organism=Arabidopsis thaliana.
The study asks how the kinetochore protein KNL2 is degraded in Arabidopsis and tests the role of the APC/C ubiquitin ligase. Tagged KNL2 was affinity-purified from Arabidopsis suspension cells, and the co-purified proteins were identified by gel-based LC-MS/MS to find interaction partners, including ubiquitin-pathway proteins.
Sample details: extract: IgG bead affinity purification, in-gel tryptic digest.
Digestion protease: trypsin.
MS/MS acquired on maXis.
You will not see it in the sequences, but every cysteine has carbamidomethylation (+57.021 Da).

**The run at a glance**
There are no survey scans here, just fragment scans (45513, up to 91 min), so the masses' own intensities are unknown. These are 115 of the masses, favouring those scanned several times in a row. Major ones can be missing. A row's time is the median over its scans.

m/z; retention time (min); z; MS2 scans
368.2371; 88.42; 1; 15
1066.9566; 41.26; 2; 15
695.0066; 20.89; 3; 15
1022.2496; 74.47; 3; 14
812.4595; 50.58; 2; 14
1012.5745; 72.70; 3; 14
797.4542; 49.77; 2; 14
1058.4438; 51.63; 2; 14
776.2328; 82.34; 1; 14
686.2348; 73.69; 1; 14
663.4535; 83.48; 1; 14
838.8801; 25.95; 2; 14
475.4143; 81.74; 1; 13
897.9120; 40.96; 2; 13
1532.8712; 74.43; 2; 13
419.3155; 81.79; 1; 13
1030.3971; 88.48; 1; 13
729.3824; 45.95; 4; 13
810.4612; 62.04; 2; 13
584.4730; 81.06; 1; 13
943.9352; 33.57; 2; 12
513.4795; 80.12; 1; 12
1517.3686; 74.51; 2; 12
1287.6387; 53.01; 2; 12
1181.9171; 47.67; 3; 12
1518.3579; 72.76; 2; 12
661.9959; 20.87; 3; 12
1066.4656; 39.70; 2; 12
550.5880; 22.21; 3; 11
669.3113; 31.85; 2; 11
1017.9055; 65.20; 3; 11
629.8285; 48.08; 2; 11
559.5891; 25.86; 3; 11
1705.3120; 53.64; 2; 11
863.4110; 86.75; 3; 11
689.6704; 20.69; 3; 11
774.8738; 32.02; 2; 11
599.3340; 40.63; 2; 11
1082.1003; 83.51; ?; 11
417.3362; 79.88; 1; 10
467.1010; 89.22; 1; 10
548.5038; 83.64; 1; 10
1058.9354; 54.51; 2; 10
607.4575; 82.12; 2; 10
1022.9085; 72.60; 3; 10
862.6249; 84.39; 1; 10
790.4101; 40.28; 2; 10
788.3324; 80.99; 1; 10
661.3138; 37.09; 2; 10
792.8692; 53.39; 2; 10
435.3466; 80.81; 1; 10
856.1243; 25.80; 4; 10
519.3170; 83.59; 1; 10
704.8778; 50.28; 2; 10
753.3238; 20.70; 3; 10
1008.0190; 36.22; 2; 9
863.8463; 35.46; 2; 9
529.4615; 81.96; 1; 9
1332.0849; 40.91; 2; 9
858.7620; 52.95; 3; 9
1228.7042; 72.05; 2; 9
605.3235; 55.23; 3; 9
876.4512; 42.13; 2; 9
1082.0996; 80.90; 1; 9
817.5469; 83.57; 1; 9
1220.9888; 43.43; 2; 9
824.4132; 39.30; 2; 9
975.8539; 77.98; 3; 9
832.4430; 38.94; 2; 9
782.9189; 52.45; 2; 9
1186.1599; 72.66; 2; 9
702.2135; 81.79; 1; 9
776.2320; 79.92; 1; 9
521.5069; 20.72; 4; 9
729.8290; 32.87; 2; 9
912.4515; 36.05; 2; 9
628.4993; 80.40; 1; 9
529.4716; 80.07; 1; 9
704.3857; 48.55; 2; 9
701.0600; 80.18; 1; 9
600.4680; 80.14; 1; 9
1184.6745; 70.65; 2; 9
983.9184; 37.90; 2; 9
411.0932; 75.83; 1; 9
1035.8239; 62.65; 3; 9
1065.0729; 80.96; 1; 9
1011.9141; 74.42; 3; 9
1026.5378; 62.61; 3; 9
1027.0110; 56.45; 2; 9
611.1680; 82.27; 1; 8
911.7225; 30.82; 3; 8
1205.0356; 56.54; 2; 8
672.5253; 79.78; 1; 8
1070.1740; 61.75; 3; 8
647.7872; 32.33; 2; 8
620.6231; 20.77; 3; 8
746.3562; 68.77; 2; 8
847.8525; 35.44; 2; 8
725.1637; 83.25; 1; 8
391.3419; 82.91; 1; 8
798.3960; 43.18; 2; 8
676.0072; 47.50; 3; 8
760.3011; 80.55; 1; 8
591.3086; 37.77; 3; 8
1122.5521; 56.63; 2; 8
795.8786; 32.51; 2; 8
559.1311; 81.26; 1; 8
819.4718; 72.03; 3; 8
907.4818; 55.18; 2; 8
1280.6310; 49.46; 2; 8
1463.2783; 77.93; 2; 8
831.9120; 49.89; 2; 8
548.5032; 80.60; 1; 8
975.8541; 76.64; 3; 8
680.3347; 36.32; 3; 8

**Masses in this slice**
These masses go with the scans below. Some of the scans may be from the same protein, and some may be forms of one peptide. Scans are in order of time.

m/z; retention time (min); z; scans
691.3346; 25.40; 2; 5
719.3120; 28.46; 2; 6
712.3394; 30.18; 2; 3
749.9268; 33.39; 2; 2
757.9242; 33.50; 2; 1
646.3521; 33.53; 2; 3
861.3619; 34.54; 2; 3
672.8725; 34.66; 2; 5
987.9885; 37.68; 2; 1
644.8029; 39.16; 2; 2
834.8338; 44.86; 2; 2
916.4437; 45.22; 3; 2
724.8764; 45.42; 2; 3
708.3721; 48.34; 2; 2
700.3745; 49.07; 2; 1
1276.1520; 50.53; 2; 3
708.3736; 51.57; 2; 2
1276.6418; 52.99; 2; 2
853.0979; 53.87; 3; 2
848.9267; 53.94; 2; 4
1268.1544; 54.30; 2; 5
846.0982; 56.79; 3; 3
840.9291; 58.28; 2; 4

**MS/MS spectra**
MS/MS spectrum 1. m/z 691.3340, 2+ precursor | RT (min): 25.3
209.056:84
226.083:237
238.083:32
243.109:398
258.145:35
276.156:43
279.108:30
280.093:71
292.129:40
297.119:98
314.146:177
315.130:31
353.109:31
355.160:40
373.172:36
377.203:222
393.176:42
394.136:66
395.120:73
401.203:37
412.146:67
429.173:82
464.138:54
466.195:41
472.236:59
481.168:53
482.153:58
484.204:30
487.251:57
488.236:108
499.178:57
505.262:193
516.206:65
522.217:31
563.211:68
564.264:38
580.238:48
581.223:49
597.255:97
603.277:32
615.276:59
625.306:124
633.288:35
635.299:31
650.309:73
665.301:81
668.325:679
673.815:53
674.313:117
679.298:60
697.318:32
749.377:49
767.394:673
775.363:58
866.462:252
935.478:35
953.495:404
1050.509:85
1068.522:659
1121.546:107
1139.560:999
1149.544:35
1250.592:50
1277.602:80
Putative peptide: NQADSVVYQTEK
How sure: near certain
Source protein: Heat shock 70 kDa protein 7, chloroplastic (HSP70-7, Q9LTX9) (or a close relative)
Fragment ions:
226.083 → b2-NH3
243.109 → b2
258.145 → y2-H2O
276.156 → y2
292.129 → internal-YQ
297.119 → b3-NH3
314.146 → b3
315.130 → internal-QAD
373.172 → internal-ADSV
377.203 → y3
393.176 → internal-YQT
401.203 → internal-DSVV
412.146 → b4-NH3
429.173 → b4
487.251 → y4-H2O
488.236 → y4-NH3
499.178 → b5-NH3
505.262 → y4
516.206 → b5
522.217 → internal-YQTE
615.276 → b6
625.306 → y11-H2O^2
650.309 → y5-H2O
668.325 → y5
697.318 → b7-NH3
749.377 → y6-H2O
767.394 → y6
866.462 → y7
935.478 → y8-H2O
953.495 → y8
1050.509 → y9-H2O
1068.522 → y9
1121.546 → y10-H2O
1139.560 → y10
1250.592 → y11-NH3

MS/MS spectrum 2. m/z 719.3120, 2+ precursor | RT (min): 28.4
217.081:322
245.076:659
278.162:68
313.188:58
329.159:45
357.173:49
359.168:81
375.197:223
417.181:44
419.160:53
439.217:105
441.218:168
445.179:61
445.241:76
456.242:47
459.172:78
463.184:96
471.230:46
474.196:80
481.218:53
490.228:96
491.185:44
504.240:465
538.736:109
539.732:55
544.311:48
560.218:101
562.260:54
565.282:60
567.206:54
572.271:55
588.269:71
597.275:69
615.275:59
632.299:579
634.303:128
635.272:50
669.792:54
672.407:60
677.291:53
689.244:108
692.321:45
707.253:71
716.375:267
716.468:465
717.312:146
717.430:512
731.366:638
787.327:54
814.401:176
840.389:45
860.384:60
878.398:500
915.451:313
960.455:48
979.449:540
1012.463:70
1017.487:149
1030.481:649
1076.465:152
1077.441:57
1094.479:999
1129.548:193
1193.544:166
Putative peptide: DEVDTM[+15.9949]VQEAER
How sure: near certain
Source protein: Heat shock 70 kDa protein 7, chloroplastic (HSP70-7, Q9LTX9)
Fragment ions:
217.081 → a2
245.076 → b2
357.173 → internal-VQE
375.197 → y3
459.172 → b4
463.184 → internal-VDTM[+15.9949]
481.218 → y8-H2O^2
490.228 → y8^2
504.240 → y4
538.736 → y9-H2O^2
560.218 → b5
588.269 → y10-H2O^2
597.275 → y10^2
615.275 → y5-NH3
632.299 → y5
689.244 → b6-H2O
707.253 → b6
731.366 → y6
814.401 → y7-CH4SO
860.384 → y7-H2O
878.398 → y7
915.451 → y8-CH4SO
979.449 → y8
1030.481 → y9-CH4SO
1076.465 → y9-H2O
1077.441 → y9-NH3
1094.479 → y9
1129.548 → y10-CH4SO
1193.544 → y10

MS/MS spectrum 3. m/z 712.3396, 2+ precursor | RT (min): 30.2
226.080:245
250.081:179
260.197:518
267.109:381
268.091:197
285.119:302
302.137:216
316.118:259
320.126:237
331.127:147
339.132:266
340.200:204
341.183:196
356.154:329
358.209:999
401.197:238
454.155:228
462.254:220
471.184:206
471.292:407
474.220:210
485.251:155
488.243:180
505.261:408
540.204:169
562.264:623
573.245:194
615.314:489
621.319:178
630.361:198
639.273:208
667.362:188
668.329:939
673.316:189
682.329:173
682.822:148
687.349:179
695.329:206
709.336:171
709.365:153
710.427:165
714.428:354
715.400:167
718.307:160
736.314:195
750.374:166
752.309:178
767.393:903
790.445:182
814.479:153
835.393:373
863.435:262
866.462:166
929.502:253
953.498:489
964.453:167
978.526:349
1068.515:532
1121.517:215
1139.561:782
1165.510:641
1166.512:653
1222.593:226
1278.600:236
Putative peptide: [+42.0106]-NQADSVVYQTEK
How sure: toss-up
Source protein: Heat shock 70 kDa protein 7, chloroplastic (HSP70-7, Q9LTX9) (or a close relative), if the peptide is right
Fragment ions:
267.109 → b2-H2O
268.091 → b2-NH3
285.119 → b2
302.137 → internal-DSV
339.132 → b3-NH3
356.154 → b3
454.155 → b4-NH3
471.184 → b4
505.261 → y4
540.204 → b5-H2O
639.273 → b6-H2O
668.329 → y5
750.374 → y6-NH3
767.393 → y6
866.462 → y7
953.498 → y8
1068.515 → y9
1139.561 → y10

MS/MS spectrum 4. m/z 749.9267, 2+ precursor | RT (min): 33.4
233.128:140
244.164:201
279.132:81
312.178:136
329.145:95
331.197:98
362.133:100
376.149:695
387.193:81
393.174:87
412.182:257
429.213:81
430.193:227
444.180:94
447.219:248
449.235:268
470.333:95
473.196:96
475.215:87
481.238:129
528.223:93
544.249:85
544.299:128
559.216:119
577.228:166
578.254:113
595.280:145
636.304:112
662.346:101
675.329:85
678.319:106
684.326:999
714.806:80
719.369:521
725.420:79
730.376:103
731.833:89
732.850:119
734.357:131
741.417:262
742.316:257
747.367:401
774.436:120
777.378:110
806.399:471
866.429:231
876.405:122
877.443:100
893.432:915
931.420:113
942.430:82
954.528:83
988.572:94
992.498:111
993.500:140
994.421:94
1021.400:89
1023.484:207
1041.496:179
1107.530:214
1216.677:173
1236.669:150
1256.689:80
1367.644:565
Putative peptide: none found

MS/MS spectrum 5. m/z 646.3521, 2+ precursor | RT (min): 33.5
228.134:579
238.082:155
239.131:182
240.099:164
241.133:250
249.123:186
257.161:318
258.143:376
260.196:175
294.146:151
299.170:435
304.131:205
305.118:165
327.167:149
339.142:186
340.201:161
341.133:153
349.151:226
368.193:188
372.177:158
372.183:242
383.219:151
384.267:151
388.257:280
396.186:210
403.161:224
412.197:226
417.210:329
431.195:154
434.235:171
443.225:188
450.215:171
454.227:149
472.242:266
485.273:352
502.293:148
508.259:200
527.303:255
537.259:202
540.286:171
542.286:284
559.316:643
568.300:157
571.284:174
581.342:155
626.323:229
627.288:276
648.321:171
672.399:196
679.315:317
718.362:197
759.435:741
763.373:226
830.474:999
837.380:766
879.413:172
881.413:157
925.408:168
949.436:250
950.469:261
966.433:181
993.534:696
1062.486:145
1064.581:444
Putative peptide: INAYASLGNLQK
How sure: near certain
Source protein: Pentatricopeptide repeat-containing protein At1g26460, mitochondrial (At1g26460, Q9FZD1)
Fragment ions:
228.134 → b2
257.161 → y2-H2O
258.143 → y2-NH3
299.170 → b3
349.151 → internal-NAY
388.257 → y3
485.273 → y4-NH3
502.293 → y4
542.286 → y5-NH3
559.316 → y5
672.399 → y6
759.435 → y7
830.474 → y8
993.534 → y9
1064.581 → y10

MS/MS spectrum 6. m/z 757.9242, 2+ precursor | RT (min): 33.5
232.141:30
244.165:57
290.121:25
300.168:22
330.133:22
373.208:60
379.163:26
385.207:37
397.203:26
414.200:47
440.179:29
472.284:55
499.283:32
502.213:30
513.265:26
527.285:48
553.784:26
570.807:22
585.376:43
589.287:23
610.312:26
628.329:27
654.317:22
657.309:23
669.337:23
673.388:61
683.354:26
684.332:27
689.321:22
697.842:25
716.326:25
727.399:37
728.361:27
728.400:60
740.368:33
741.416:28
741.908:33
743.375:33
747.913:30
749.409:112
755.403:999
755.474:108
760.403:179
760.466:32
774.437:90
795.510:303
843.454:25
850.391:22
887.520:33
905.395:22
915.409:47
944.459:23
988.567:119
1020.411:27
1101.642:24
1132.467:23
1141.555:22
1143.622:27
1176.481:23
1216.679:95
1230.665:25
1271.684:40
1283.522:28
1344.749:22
Putative peptide: [+42.0106]-KQDITITGASTLPK
How sure: likely
Alternatives: K[+42.0106]QDITITGASTLPK [long shot]
Localization is not certain.
Source protein: Heat shock 70 kDa protein 7, chloroplastic (HSP70-7, Q9LTX9) (or a close relative)
Fragment ions for the leading candidate:
244.165 → y2
373.208 → internal-TITG
414.200 → b3
527.285 → b4
628.329 → b5
673.388 → y7
741.416 → b6
749.409 → precursor-NH3^2
774.437 → y8
887.520 → y9
988.567 → y10
1101.642 → y11
1216.679 → y12
1271.684 → b12
1344.749 → y13

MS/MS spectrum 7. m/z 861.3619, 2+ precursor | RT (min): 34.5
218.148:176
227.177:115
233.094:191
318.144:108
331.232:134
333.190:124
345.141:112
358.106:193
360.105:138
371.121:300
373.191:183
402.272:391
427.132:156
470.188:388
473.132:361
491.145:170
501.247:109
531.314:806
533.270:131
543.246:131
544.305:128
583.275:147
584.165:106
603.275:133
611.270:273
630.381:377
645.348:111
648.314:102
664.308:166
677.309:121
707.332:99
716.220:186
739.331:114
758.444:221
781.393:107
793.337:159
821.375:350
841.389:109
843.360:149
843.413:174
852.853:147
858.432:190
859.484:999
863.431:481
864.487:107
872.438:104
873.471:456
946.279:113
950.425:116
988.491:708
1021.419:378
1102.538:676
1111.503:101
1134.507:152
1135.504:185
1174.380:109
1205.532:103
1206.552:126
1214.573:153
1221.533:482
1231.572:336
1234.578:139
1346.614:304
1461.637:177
Putative peptide: EMDDENDDQVEALAK
How sure: near certain
Source protein: Pentatricopeptide repeat-containing protein At1g26460, mitochondrial (At1g26460, Q9FZD1)
Fragment ions:
218.148 → y2
233.094 → a2
331.232 → y3
358.106 → b3-H2O
360.105 → internal-DDE
402.272 → y4
473.132 → b4-H2O
491.145 → b4
531.314 → y5
630.381 → y6
716.220 → b6-H2O
758.444 → y7
852.853 → precursor-NH3^2
873.471 → y8
946.279 → b8-H2O
988.491 → y9
1102.538 → y10
1174.380 → b10-NH3
1214.573 → y11-NH3
1231.572 → y11
1346.614 → y12
1461.637 → y13

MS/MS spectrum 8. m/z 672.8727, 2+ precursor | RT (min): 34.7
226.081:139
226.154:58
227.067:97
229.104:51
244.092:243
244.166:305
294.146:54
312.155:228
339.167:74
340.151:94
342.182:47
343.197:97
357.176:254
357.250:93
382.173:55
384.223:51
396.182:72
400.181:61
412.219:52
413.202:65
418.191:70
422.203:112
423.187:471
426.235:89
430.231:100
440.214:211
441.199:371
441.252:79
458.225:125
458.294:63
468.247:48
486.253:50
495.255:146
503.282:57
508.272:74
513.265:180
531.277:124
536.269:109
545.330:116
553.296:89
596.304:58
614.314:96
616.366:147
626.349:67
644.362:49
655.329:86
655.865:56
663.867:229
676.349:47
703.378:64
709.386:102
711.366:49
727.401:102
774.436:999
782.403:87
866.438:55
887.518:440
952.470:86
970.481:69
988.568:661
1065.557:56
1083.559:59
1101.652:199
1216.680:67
Putative peptide: QDITITGASTLPK
How sure: near certain
Source protein: Heat shock 70 kDa protein 7, chloroplastic (HSP70-7, Q9LTX9) (or a close relative)
Fragment ions:
226.081 → b2-H2O
226.154 → y2-H2O
227.067 → b2-NH3
244.092 → b2
244.166 → y2
339.167 → b3-H2O
340.151 → b3-NH3
343.197 → internal-ITGA
357.176 → b3
357.250 → y3
430.231 → a4
440.214 → b4-H2O
441.199 → b4-NH3
458.225 → b4
458.294 → y4
545.330 → y5
553.296 → b5-H2O
616.366 → y6
655.329 → b6-NH3
663.867 → precursor-H2O^2
711.366 → b7-H2O
774.436 → y8
782.403 → b8-H2O
887.518 → y9
970.481 → b10-H2O
988.568 → y10
1083.559 → b11-H2O
1101.652 → y11
1216.680 → y12

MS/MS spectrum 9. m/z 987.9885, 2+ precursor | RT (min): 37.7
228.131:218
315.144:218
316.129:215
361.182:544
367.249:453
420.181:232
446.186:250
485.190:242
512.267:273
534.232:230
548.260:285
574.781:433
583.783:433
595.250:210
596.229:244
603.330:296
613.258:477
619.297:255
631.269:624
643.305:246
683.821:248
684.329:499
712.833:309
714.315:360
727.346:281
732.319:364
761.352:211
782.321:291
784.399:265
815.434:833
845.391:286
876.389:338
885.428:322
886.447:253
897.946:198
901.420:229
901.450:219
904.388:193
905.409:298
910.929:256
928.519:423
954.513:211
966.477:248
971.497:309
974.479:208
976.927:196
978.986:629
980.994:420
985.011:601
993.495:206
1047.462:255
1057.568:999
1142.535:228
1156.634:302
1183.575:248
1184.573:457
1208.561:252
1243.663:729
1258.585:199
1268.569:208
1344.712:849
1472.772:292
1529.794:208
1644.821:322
Putative peptide: STAADGQTSVEINVLQGER
How sure: near certain
Source protein: Heat shock 70 kDa protein 7, chloroplastic (HSP70-7, Q9LTX9) (or a close relative)
Fragment ions:
361.182 → y3
446.186 → b5
613.258 → b7-H2O
631.269 → b7
714.315 → b8-H2O
732.319 → b8
815.434 → y7
885.428 → y17-NH3^2
928.519 → y8
978.986 → precursor-H2O^2
1047.462 → b11
1057.568 → y9
1142.535 → b12-H2O
1156.634 → y10
1243.663 → y11
1344.712 → y12
1472.772 → y13
1529.794 → y14
1644.821 → y15

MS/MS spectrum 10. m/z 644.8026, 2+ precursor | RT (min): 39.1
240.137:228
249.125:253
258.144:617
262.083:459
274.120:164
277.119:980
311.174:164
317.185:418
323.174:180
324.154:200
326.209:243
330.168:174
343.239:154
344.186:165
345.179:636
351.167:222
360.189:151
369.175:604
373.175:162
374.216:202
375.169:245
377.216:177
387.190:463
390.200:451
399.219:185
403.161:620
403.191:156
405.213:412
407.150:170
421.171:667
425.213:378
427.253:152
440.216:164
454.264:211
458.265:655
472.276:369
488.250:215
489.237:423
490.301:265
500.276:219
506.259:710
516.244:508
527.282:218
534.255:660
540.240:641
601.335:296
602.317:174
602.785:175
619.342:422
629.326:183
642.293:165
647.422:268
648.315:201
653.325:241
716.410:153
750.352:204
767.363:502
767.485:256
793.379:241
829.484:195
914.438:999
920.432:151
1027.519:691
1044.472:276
Putative peptide: NM[+15.9949]LFNIDYSR
How sure: near certain
Source protein: Pentatricopeptide repeat-containing protein At1g26460, mitochondrial (At1g26460, Q9FZD1)
Fragment ions:
262.083 → b2
375.169 → b3
425.213 → y3
540.240 → y4
653.325 → y5
767.363 → y6
914.438 → y7
1027.519 → y8

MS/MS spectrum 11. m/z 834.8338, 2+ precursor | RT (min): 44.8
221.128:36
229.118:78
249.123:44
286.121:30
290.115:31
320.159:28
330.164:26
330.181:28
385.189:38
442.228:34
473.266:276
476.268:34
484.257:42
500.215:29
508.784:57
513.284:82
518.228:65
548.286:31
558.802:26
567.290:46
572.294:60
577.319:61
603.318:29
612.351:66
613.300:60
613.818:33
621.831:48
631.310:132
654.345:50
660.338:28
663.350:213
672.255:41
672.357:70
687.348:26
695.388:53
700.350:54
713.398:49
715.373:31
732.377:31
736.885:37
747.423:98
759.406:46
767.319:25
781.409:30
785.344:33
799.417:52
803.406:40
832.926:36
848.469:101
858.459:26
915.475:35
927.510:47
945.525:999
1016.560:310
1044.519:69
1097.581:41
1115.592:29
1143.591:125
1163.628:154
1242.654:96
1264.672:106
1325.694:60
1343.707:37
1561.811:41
Putative peptide: GGDNGGDVIDADFTDSN
How sure: toss-up
Source protein: Heat shock 70 kDa protein 7, chloroplastic (HSP70-7, Q9LTX9), if the peptide is right
Fragment ions:
672.255 → b8
767.319 → b9-H2O
785.344 → b9

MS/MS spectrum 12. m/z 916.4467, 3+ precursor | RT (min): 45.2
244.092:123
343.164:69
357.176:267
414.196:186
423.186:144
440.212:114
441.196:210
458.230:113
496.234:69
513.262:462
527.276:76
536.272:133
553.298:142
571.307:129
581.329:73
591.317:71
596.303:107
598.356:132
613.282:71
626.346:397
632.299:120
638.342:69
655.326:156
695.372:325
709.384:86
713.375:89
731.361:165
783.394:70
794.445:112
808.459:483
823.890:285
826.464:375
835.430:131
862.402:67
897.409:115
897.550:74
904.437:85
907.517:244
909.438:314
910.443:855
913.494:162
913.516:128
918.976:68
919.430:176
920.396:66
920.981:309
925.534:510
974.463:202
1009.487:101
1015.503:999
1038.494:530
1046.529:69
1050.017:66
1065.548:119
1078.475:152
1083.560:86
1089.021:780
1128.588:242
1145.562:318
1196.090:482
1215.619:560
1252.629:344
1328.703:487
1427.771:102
Relative to scan 8, the neutral mass is about 1402.59 Da heavier. Shared peaks include scan 8's b2, b3 and b4.
Putative peptide: QDITITGASTLPKDEVDTMVQEAER
How sure: very likely
Source protein: Heat shock 70 kDa protein 7, chloroplastic (HSP70-7, Q9LTX9)
Fragment ions:
244.092 → b2
357.176 → b3
440.212 → b4-H2O
441.196 → b4-NH3
458.230 → b4
553.298 → b5-H2O
571.307 → b5
632.299 → y5
655.326 → b6-NH3
731.361 → y6
783.394 → b8-NH3
823.890 → y14^2
835.430 → b16^2
862.402 → y7
910.443 → precursor-H2O^3
974.463 → y17^2
1038.494 → y19^2
1050.017 → b20-NH3^2
1078.475 → y9
1083.560 → b11-H2O
1089.021 → y20^2
1145.562 → y21^2
1196.090 → y22^2
1252.629 → y23^2

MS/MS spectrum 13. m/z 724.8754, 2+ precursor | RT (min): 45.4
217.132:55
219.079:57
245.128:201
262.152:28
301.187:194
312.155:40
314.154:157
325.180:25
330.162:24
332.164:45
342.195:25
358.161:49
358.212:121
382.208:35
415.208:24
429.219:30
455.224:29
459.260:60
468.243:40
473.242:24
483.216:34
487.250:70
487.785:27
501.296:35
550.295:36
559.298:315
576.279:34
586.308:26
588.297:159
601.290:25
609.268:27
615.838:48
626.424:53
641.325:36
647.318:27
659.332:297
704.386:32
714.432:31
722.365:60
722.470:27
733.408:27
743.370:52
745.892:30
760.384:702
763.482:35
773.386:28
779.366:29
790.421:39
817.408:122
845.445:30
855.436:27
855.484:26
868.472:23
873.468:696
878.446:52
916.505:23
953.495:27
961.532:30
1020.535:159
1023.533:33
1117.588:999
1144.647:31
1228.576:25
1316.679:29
Putative peptide: MSLPFITATADGPK
How sure: near certain
Source protein: Heat shock 70 kDa protein 7, chloroplastic (HSP70-7, Q9LTX9) (or a close relative)
Fragment ions:
217.132 → internal-PF-CO
219.079 → b2
245.128 → internal-PF
301.187 → y3
314.154 → b3-H2O
332.164 → b3
358.212 → internal-LPF
429.219 → b4
459.260 → internal-PFIT
487.250 → y5
550.295 → y11-H2O^2
559.298 → y11^2
576.279 → b5
588.297 → y6
615.838 → y12^2
641.325 → y7-H2O
659.332 → y7
760.384 → y8
790.421 → b7
873.468 → y9
1020.535 → y10
1117.588 → y11

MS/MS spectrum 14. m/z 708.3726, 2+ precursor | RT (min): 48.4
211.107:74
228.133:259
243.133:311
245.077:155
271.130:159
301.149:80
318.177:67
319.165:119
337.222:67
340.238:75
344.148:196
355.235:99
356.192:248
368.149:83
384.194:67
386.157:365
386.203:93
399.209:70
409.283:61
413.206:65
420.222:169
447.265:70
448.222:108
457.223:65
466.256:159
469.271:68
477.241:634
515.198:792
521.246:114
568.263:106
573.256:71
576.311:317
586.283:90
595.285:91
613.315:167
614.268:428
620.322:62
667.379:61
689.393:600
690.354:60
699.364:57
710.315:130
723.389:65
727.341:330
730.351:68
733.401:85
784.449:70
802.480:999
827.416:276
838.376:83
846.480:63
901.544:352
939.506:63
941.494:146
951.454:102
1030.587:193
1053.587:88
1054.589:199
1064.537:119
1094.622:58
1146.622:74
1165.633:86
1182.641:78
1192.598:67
Putative peptide: [+42.0106]-DIDEVILVGGSTR
How sure: very likely
Source protein: Heat shock 70 kDa protein 7, chloroplastic (HSP70-7, Q9LTX9) (or a close relative)
Fragment ions:
243.133 → a2
245.077 → internal-DE
271.130 → b2
301.149 → internal-VGGS
344.148 → internal-DEV
368.149 → b3-H2O
386.157 → b3
420.222 → y4
477.241 → y5
515.198 → b4
576.311 → y6
614.268 → b5
689.393 → y7
699.364 → precursor-H2O^2
802.480 → y8
901.544 → y9
939.506 → b8
1030.587 → y10

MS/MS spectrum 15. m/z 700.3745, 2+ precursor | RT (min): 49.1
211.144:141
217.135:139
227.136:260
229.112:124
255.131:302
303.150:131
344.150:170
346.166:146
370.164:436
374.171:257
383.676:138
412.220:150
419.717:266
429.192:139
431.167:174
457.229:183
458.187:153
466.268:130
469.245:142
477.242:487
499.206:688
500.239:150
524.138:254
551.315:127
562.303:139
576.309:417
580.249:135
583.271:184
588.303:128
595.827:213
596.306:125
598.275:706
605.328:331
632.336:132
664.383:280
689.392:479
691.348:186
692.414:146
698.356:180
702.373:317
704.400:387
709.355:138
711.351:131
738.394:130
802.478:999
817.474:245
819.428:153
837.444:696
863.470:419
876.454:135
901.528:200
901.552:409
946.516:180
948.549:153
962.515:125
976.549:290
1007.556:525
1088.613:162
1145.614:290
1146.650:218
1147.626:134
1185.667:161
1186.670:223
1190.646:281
Relative to scan 14, this peptide measures about 16.00 Da lighter. The peaks in common include scan 14's y5, y6, y7, y8 and y9. Shifted by that mass: scan 14's b2 to 255.131, b3 to 370.164, b4 to 499.206, b5 to 598.275.
Putative peptide: [+26.0157]-DIDEVILVGGSTR
How sure: very likely
Source protein: Heat shock 70 kDa protein 7, chloroplastic (HSP70-7, Q9LTX9) (or a close relative)
Fragment ions:
227.136 → a2
255.131 → b2
346.166 → y3-NH3
370.164 → b3
457.229 → internal-IDEV
477.242 → y5
499.206 → b4
576.309 → y6
598.275 → b5
689.392 → y7
711.351 → b6
802.478 → y8
901.552 → y9
962.515 → b9-H2O
1145.614 → y11

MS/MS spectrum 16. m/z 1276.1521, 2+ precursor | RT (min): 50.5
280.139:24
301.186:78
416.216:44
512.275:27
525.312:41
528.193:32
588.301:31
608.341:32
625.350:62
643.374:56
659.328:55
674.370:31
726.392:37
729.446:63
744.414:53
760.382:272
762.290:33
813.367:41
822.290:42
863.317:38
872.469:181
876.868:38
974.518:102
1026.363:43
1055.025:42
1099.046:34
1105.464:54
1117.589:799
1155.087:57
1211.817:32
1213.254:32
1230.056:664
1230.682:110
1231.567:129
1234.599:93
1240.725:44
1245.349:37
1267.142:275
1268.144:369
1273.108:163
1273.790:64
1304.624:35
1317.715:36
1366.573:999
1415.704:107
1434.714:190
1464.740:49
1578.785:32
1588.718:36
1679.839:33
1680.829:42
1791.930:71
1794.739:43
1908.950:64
Relative to scan 13, the neutral mass is about 1102.55 Da heavier. Shared peaks include scan 13's y3, y6, y7, y8 and y11. Shifted by that mass: that scan's b3 to 1434.714 (b13 here).
Putative peptide: IELSSLTQTNM[+15.9949]SLPFITATADGPK
How sure: near certain
Source protein: Heat shock 70 kDa protein 7, chloroplastic (HSP70-7, Q9LTX9) (or a close relative)
Fragment ions:
301.186 → y3
416.216 → y4
512.275 → b5-H2O
588.301 → y6
625.350 → b6-H2O
643.374 → b6
659.328 → y7
726.392 → b7-H2O
744.414 → b7
760.382 → y8
872.469 → b8
1055.025 → y20^2
1117.589 → y11
1155.087 → y22^2
1230.682 → y12
1234.599 → b11
1267.142 → precursor-H2O^2
1304.624 → b12-NH3
1317.715 → y13
1434.714 → b13
1464.740 → y14
1578.785 → y15
1679.839 → y16
1680.829 → y16+i
1791.930 → b16
1908.950 → y18

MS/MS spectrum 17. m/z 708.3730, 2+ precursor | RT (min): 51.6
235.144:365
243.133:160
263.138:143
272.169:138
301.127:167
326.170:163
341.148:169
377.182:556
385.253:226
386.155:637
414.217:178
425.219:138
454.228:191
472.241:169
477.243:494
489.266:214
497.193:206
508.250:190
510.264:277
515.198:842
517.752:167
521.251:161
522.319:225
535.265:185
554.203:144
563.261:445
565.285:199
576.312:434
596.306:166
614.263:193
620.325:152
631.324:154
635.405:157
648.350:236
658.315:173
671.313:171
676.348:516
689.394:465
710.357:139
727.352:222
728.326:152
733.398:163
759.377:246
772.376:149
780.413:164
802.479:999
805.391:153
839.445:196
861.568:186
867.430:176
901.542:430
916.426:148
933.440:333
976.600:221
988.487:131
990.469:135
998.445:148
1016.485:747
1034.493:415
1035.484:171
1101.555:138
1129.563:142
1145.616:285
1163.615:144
Same precursor as scan 14, but 3 min later. Shared peaks include scan 14's b3, b4, b5, y5, y6, y7, y8 and y9.
Putative peptide: [+42.0106]-DIDEVILVGGSTR
How sure: very likely
Source protein: Heat shock 70 kDa protein 7, chloroplastic (HSP70-7, Q9LTX9) (or a close relative)
Fragment ions:
243.133 → a2
386.155 → b3
477.243 → y5
515.198 → b4
576.312 → y6
614.263 → b5
689.394 → y7
727.352 → b6
802.479 → y8
901.542 → y9
1145.616 → y11

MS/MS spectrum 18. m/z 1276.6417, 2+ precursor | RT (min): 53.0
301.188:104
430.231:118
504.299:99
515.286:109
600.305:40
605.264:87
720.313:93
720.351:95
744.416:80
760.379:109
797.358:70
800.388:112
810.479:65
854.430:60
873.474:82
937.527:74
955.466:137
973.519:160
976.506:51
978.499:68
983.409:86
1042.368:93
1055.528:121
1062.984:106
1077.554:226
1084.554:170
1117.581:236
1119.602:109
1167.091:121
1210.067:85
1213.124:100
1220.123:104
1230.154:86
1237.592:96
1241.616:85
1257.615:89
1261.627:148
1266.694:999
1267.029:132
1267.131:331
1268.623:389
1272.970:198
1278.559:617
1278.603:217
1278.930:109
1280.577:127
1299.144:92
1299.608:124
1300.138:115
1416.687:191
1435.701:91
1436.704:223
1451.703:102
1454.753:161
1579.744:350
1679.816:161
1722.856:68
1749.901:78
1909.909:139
Putative peptide: IELSSLTQTN[+0.9840]M[+15.9949]SLPFITATADGPK
How sure: toss-up
Alternatives: IELSSLTQ[+0.9840]TNM[+15.9949]SLPFITATADGPK [long shot]
Localization is not certain.
Source protein: Heat shock 70 kDa protein 7, chloroplastic (HSP70-7, Q9LTX9) (or a close relative), if the peptide is right
Fragment ions for the leading candidate:
301.188 → y3
430.231 → internal-SLTQ
744.416 → b7
760.379 → y8
873.474 → y9
955.466 → y18^2
973.519 → b9
1055.528 → y20^2
1117.581 → y11
1220.123 → y23^2
1435.701 → b13
1579.744 → y15
1679.816 → b15
1909.909 → y18

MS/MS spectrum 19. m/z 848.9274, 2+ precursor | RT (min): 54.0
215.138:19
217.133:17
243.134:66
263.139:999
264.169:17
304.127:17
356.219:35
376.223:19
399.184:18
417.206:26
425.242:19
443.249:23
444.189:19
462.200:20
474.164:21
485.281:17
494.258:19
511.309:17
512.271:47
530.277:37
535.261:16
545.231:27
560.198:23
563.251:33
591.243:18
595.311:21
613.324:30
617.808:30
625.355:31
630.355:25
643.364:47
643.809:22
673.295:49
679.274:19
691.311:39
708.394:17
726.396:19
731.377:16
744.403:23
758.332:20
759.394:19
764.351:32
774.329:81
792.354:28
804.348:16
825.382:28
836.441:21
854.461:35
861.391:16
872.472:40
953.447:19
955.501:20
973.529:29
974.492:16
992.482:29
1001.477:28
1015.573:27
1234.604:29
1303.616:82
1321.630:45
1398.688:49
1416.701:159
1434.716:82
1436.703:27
Relative to scan 16, the neutral mass is about 854.45 Da lighter. The peaks in common include scan 16's b6, b8, b11 and b13. Shifted by that mass: scan 16's y11 to 263.139 (y2 here), y12 to 376.223 (y3 here), y16 to 825.382 (y7 here).
Putative peptide: IELSSLTQTNM[+15.9949]SLPF
How sure: near certain
Source protein: Heat shock 70 kDa protein 7, chloroplastic (HSP70-7, Q9LTX9) (or a close relative)
Fragment ions:
215.138 → a2
243.134 → b2
263.139 → y2
356.219 → b3
376.223 → y3
425.242 → b4-H2O
443.249 → b4
462.200 → internal-NM[+15.9949]SL
512.271 → b5-H2O
530.277 → b5
625.355 → b6-H2O
643.364 → b6
726.396 → b7-H2O
825.382 → y7
854.461 → b8-H2O
872.472 → b8
953.447 → y8
955.501 → b9-H2O
973.529 → b9
1234.604 → b11
1303.616 → b12-H2O
1321.630 → b12
1416.701 → b13-H2O
1434.716 → b13
1436.703 → y13-H2O

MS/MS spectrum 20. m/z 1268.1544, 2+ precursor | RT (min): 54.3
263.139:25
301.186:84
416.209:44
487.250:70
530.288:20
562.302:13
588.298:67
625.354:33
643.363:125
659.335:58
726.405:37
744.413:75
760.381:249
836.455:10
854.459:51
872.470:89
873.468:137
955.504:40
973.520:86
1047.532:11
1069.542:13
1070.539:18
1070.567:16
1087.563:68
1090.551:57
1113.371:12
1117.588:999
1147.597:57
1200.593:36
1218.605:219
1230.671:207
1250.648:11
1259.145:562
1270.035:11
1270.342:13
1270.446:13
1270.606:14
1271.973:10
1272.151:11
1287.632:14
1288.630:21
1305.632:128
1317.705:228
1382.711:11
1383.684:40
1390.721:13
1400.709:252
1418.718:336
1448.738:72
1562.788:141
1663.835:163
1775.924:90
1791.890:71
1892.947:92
Compared with scan 16, this peptide measures about 16.00 Da lighter. Shared peaks include scan 16's y3, y4, y6, y7, y8, y11, y12 and y13. Moved by the same mass: that scan's b11 to 1218.605, b13 to 1418.718, b16 to 1775.924, y14 to 1448.738, y15 to 1562.788.
Putative peptide: IELSSLTQTNMSLPFITATADGPK
How sure: near certain
Source protein: Heat shock 70 kDa protein 7, chloroplastic (HSP70-7, Q9LTX9) (or a close relative)
Fragment ions:
301.186 → y3
416.209 → y4
487.250 → y5
588.298 → y6
625.354 → b6-H2O
643.363 → b6
659.335 → y7
726.405 → b7-H2O
744.413 → b7
760.381 → y8
854.459 → b8-H2O
872.470 → b8
873.468 → y9
955.504 → b9-H2O
973.520 → b9
1069.542 → b10-H2O
1070.539 → b10-NH3
1087.563 → b10
1090.551 → y21^2
1117.588 → y11
1200.593 → b11-H2O
1218.605 → b11
1230.671 → y12
1259.145 → precursor-H2O^2
1287.632 → b12-H2O
1288.630 → b12-H2O+i
1305.632 → b12
1317.705 → y13
1390.721 → a13
1400.709 → b13-H2O
1418.718 → b13
1448.738 → y14
1562.788 → y15
1663.835 → y16
1775.924 → b16
1791.890 → y17
1892.947 → y18

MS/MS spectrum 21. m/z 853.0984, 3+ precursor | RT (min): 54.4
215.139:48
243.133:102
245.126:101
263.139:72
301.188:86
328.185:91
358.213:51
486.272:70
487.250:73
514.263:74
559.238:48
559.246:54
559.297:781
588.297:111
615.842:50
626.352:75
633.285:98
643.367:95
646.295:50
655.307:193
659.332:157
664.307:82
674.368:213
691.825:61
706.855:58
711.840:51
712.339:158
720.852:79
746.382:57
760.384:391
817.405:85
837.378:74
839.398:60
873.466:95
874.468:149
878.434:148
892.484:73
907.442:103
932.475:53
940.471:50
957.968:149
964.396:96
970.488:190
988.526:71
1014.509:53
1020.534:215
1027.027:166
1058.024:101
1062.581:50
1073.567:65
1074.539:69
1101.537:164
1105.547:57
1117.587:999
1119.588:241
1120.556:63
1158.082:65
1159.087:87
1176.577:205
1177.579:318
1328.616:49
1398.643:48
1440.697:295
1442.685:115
Putative peptide: none found

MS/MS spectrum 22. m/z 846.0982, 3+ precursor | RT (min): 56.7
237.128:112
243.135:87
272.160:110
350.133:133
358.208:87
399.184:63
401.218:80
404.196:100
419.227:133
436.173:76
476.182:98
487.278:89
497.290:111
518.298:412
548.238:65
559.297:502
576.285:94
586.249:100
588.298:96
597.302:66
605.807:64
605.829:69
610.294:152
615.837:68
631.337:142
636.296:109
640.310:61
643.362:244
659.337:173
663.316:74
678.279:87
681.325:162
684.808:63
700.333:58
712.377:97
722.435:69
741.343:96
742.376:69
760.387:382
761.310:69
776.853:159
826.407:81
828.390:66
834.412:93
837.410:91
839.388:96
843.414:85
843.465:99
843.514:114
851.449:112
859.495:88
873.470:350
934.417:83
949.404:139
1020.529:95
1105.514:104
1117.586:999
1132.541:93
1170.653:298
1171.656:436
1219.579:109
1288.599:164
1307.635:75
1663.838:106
Relative to scan 20, this peptide measures about 0.98 Da heavier. The peaks in common include that scan's b6, y6, y7, y8, y9 and y11. Shifted by that mass: scan 20's b11 to 1219.579.
Putative peptide: IELSSLTQTN[+0.9840]MSLPFITATADGPK
How sure: toss-up
Alternatives: IELSSLTQ[+0.9840]TNMSLPFITATADGPK [long shot]
Localization is not certain.
Source protein: Heat shock 70 kDa protein 7, chloroplastic (HSP70-7, Q9LTX9) (or a close relative)
Fragment ions for the leading candidate:
243.135 → b2
399.184 → y4-NH3
476.182 → internal-QTN[+0.9840]M
559.297 → y11^2
588.298 → y6
615.837 → y12^2
643.362 → b6
659.337 → y7
742.376 → y8-H2O
760.387 → y8
873.470 → y9
1020.529 → y10
1117.586 → y11
1219.579 → b11
1288.599 → b12-H2O
1663.838 → b15

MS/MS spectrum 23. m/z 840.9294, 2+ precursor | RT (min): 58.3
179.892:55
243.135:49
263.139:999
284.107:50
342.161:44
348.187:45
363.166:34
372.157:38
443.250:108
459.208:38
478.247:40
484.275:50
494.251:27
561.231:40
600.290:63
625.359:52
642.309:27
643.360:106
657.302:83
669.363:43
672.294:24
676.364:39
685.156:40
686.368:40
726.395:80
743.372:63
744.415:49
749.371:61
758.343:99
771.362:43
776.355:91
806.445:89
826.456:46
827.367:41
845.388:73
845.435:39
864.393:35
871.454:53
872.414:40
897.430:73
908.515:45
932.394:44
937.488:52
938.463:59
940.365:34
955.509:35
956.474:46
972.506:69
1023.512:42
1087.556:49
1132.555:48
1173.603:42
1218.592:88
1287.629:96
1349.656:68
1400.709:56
Compared with scan 19, this peptide measures about 16.00 Da lighter. Shared peaks include scan 19's b2, b4, b6 and y2. Shifted by that mass: that scan's b11 to 1218.592.
Putative peptide: IELSSLTQTNMSLPF
How sure: near certain
Source protein: Heat shock 70 kDa protein 7, chloroplastic (HSP70-7, Q9LTX9) (or a close relative)
Fragment ions:
243.135 → b2
263.139 → y2
443.250 → b4
625.359 → b6-H2O
643.360 → b6
726.395 → b7-H2O
744.415 → b7
955.509 → b9-H2O
1087.556 → b10
1218.592 → b11
1287.629 → b12-H2O
1400.709 → b13-H2O

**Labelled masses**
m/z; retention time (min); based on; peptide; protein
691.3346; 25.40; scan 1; NQADSVVYQTEK; HSP70-7 (or a close relative)
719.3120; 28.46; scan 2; DEVDTM[+15.9949]VQEAER; HSP70-7
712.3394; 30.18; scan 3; [+42.0106]-NQADSVVYQTEK (only a guess); HSP70-7 (or a close relative), if the peptide is right
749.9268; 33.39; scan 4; no label; -
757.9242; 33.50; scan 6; [+42.0106]-KQDITITGASTLPK (site uncertain); HSP70-7 (or a close relative)
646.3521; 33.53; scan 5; INAYASLGNLQK; At1g26460
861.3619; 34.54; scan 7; EMDDENDDQVEALAK; At1g26460
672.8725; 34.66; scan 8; QDITITGASTLPK; HSP70-7 (or a close relative)
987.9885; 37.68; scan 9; STAADGQTSVEINVLQGER; HSP70-7 (or a close relative)
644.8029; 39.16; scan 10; NM[+15.9949]LFNIDYSR; At1g26460
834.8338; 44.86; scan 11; GGDNGGDVIDADFTDSN (uncertain); HSP70-7, if the peptide is right
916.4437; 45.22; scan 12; QDITITGASTLPKDEVDTMVQEAER; HSP70-7
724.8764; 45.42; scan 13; MSLPFITATADGPK; HSP70-7 (or a close relative)
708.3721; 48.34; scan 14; [+42.0106]-DIDEVILVGGSTR; HSP70-7 (or a close relative)
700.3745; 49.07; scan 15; [+26.0157]-DIDEVILVGGSTR; HSP70-7 (or a close relative)
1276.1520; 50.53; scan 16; IELSSLTQTNM[+15.9949]SLPFITATADGPK; HSP70-7 (or a close relative)
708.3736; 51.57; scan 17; [+42.0106]-DIDEVILVGGSTR; HSP70-7 (or a close relative)
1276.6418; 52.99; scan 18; IELSSLTQTN[+0.9840]M[+15.9949]SLPFITATADGPK (only a guess); HSP70-7 (or a close relative), if the peptide is right
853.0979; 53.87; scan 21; no label; -
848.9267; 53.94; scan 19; IELSSLTQTNM[+15.9949]SLPF; HSP70-7 (or a close relative)
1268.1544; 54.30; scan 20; IELSSLTQTNMSLPFITATADGPK; HSP70-7 (or a close relative)
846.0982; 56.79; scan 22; IELSSLTQTN[+0.9840]MSLPFITATADGPK (site uncertain); HSP70-7 (or a close relative)
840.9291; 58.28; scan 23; IELSSLTQTNMSLPF; HSP70-7 (or a close relative)

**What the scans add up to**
- Scans 1, 2, 6, 8, 9, 12, 13, 14, 15, 16, 17, 19, 20, 22 and 23: 10 peptides of Heat shock 70 kDa protein 7, chloroplastic (HSP70-7, Q9LTX9). These scans cover residues 342-365, 404-416, 498-516, 567-592 and 608-619 of its 718 residues. 8 of the peptides could also come from a close relative. Scans 3, 11 and 18 may belong here too.
- Scans 5, 7 and 10: 3 peptides of Pentatricopeptide repeat-containing protein At1g26460, mitochondrial (At1g26460, Q9FZD1). These scans cover residues 393-404, 588-602 and 615-624 of its 630 residues.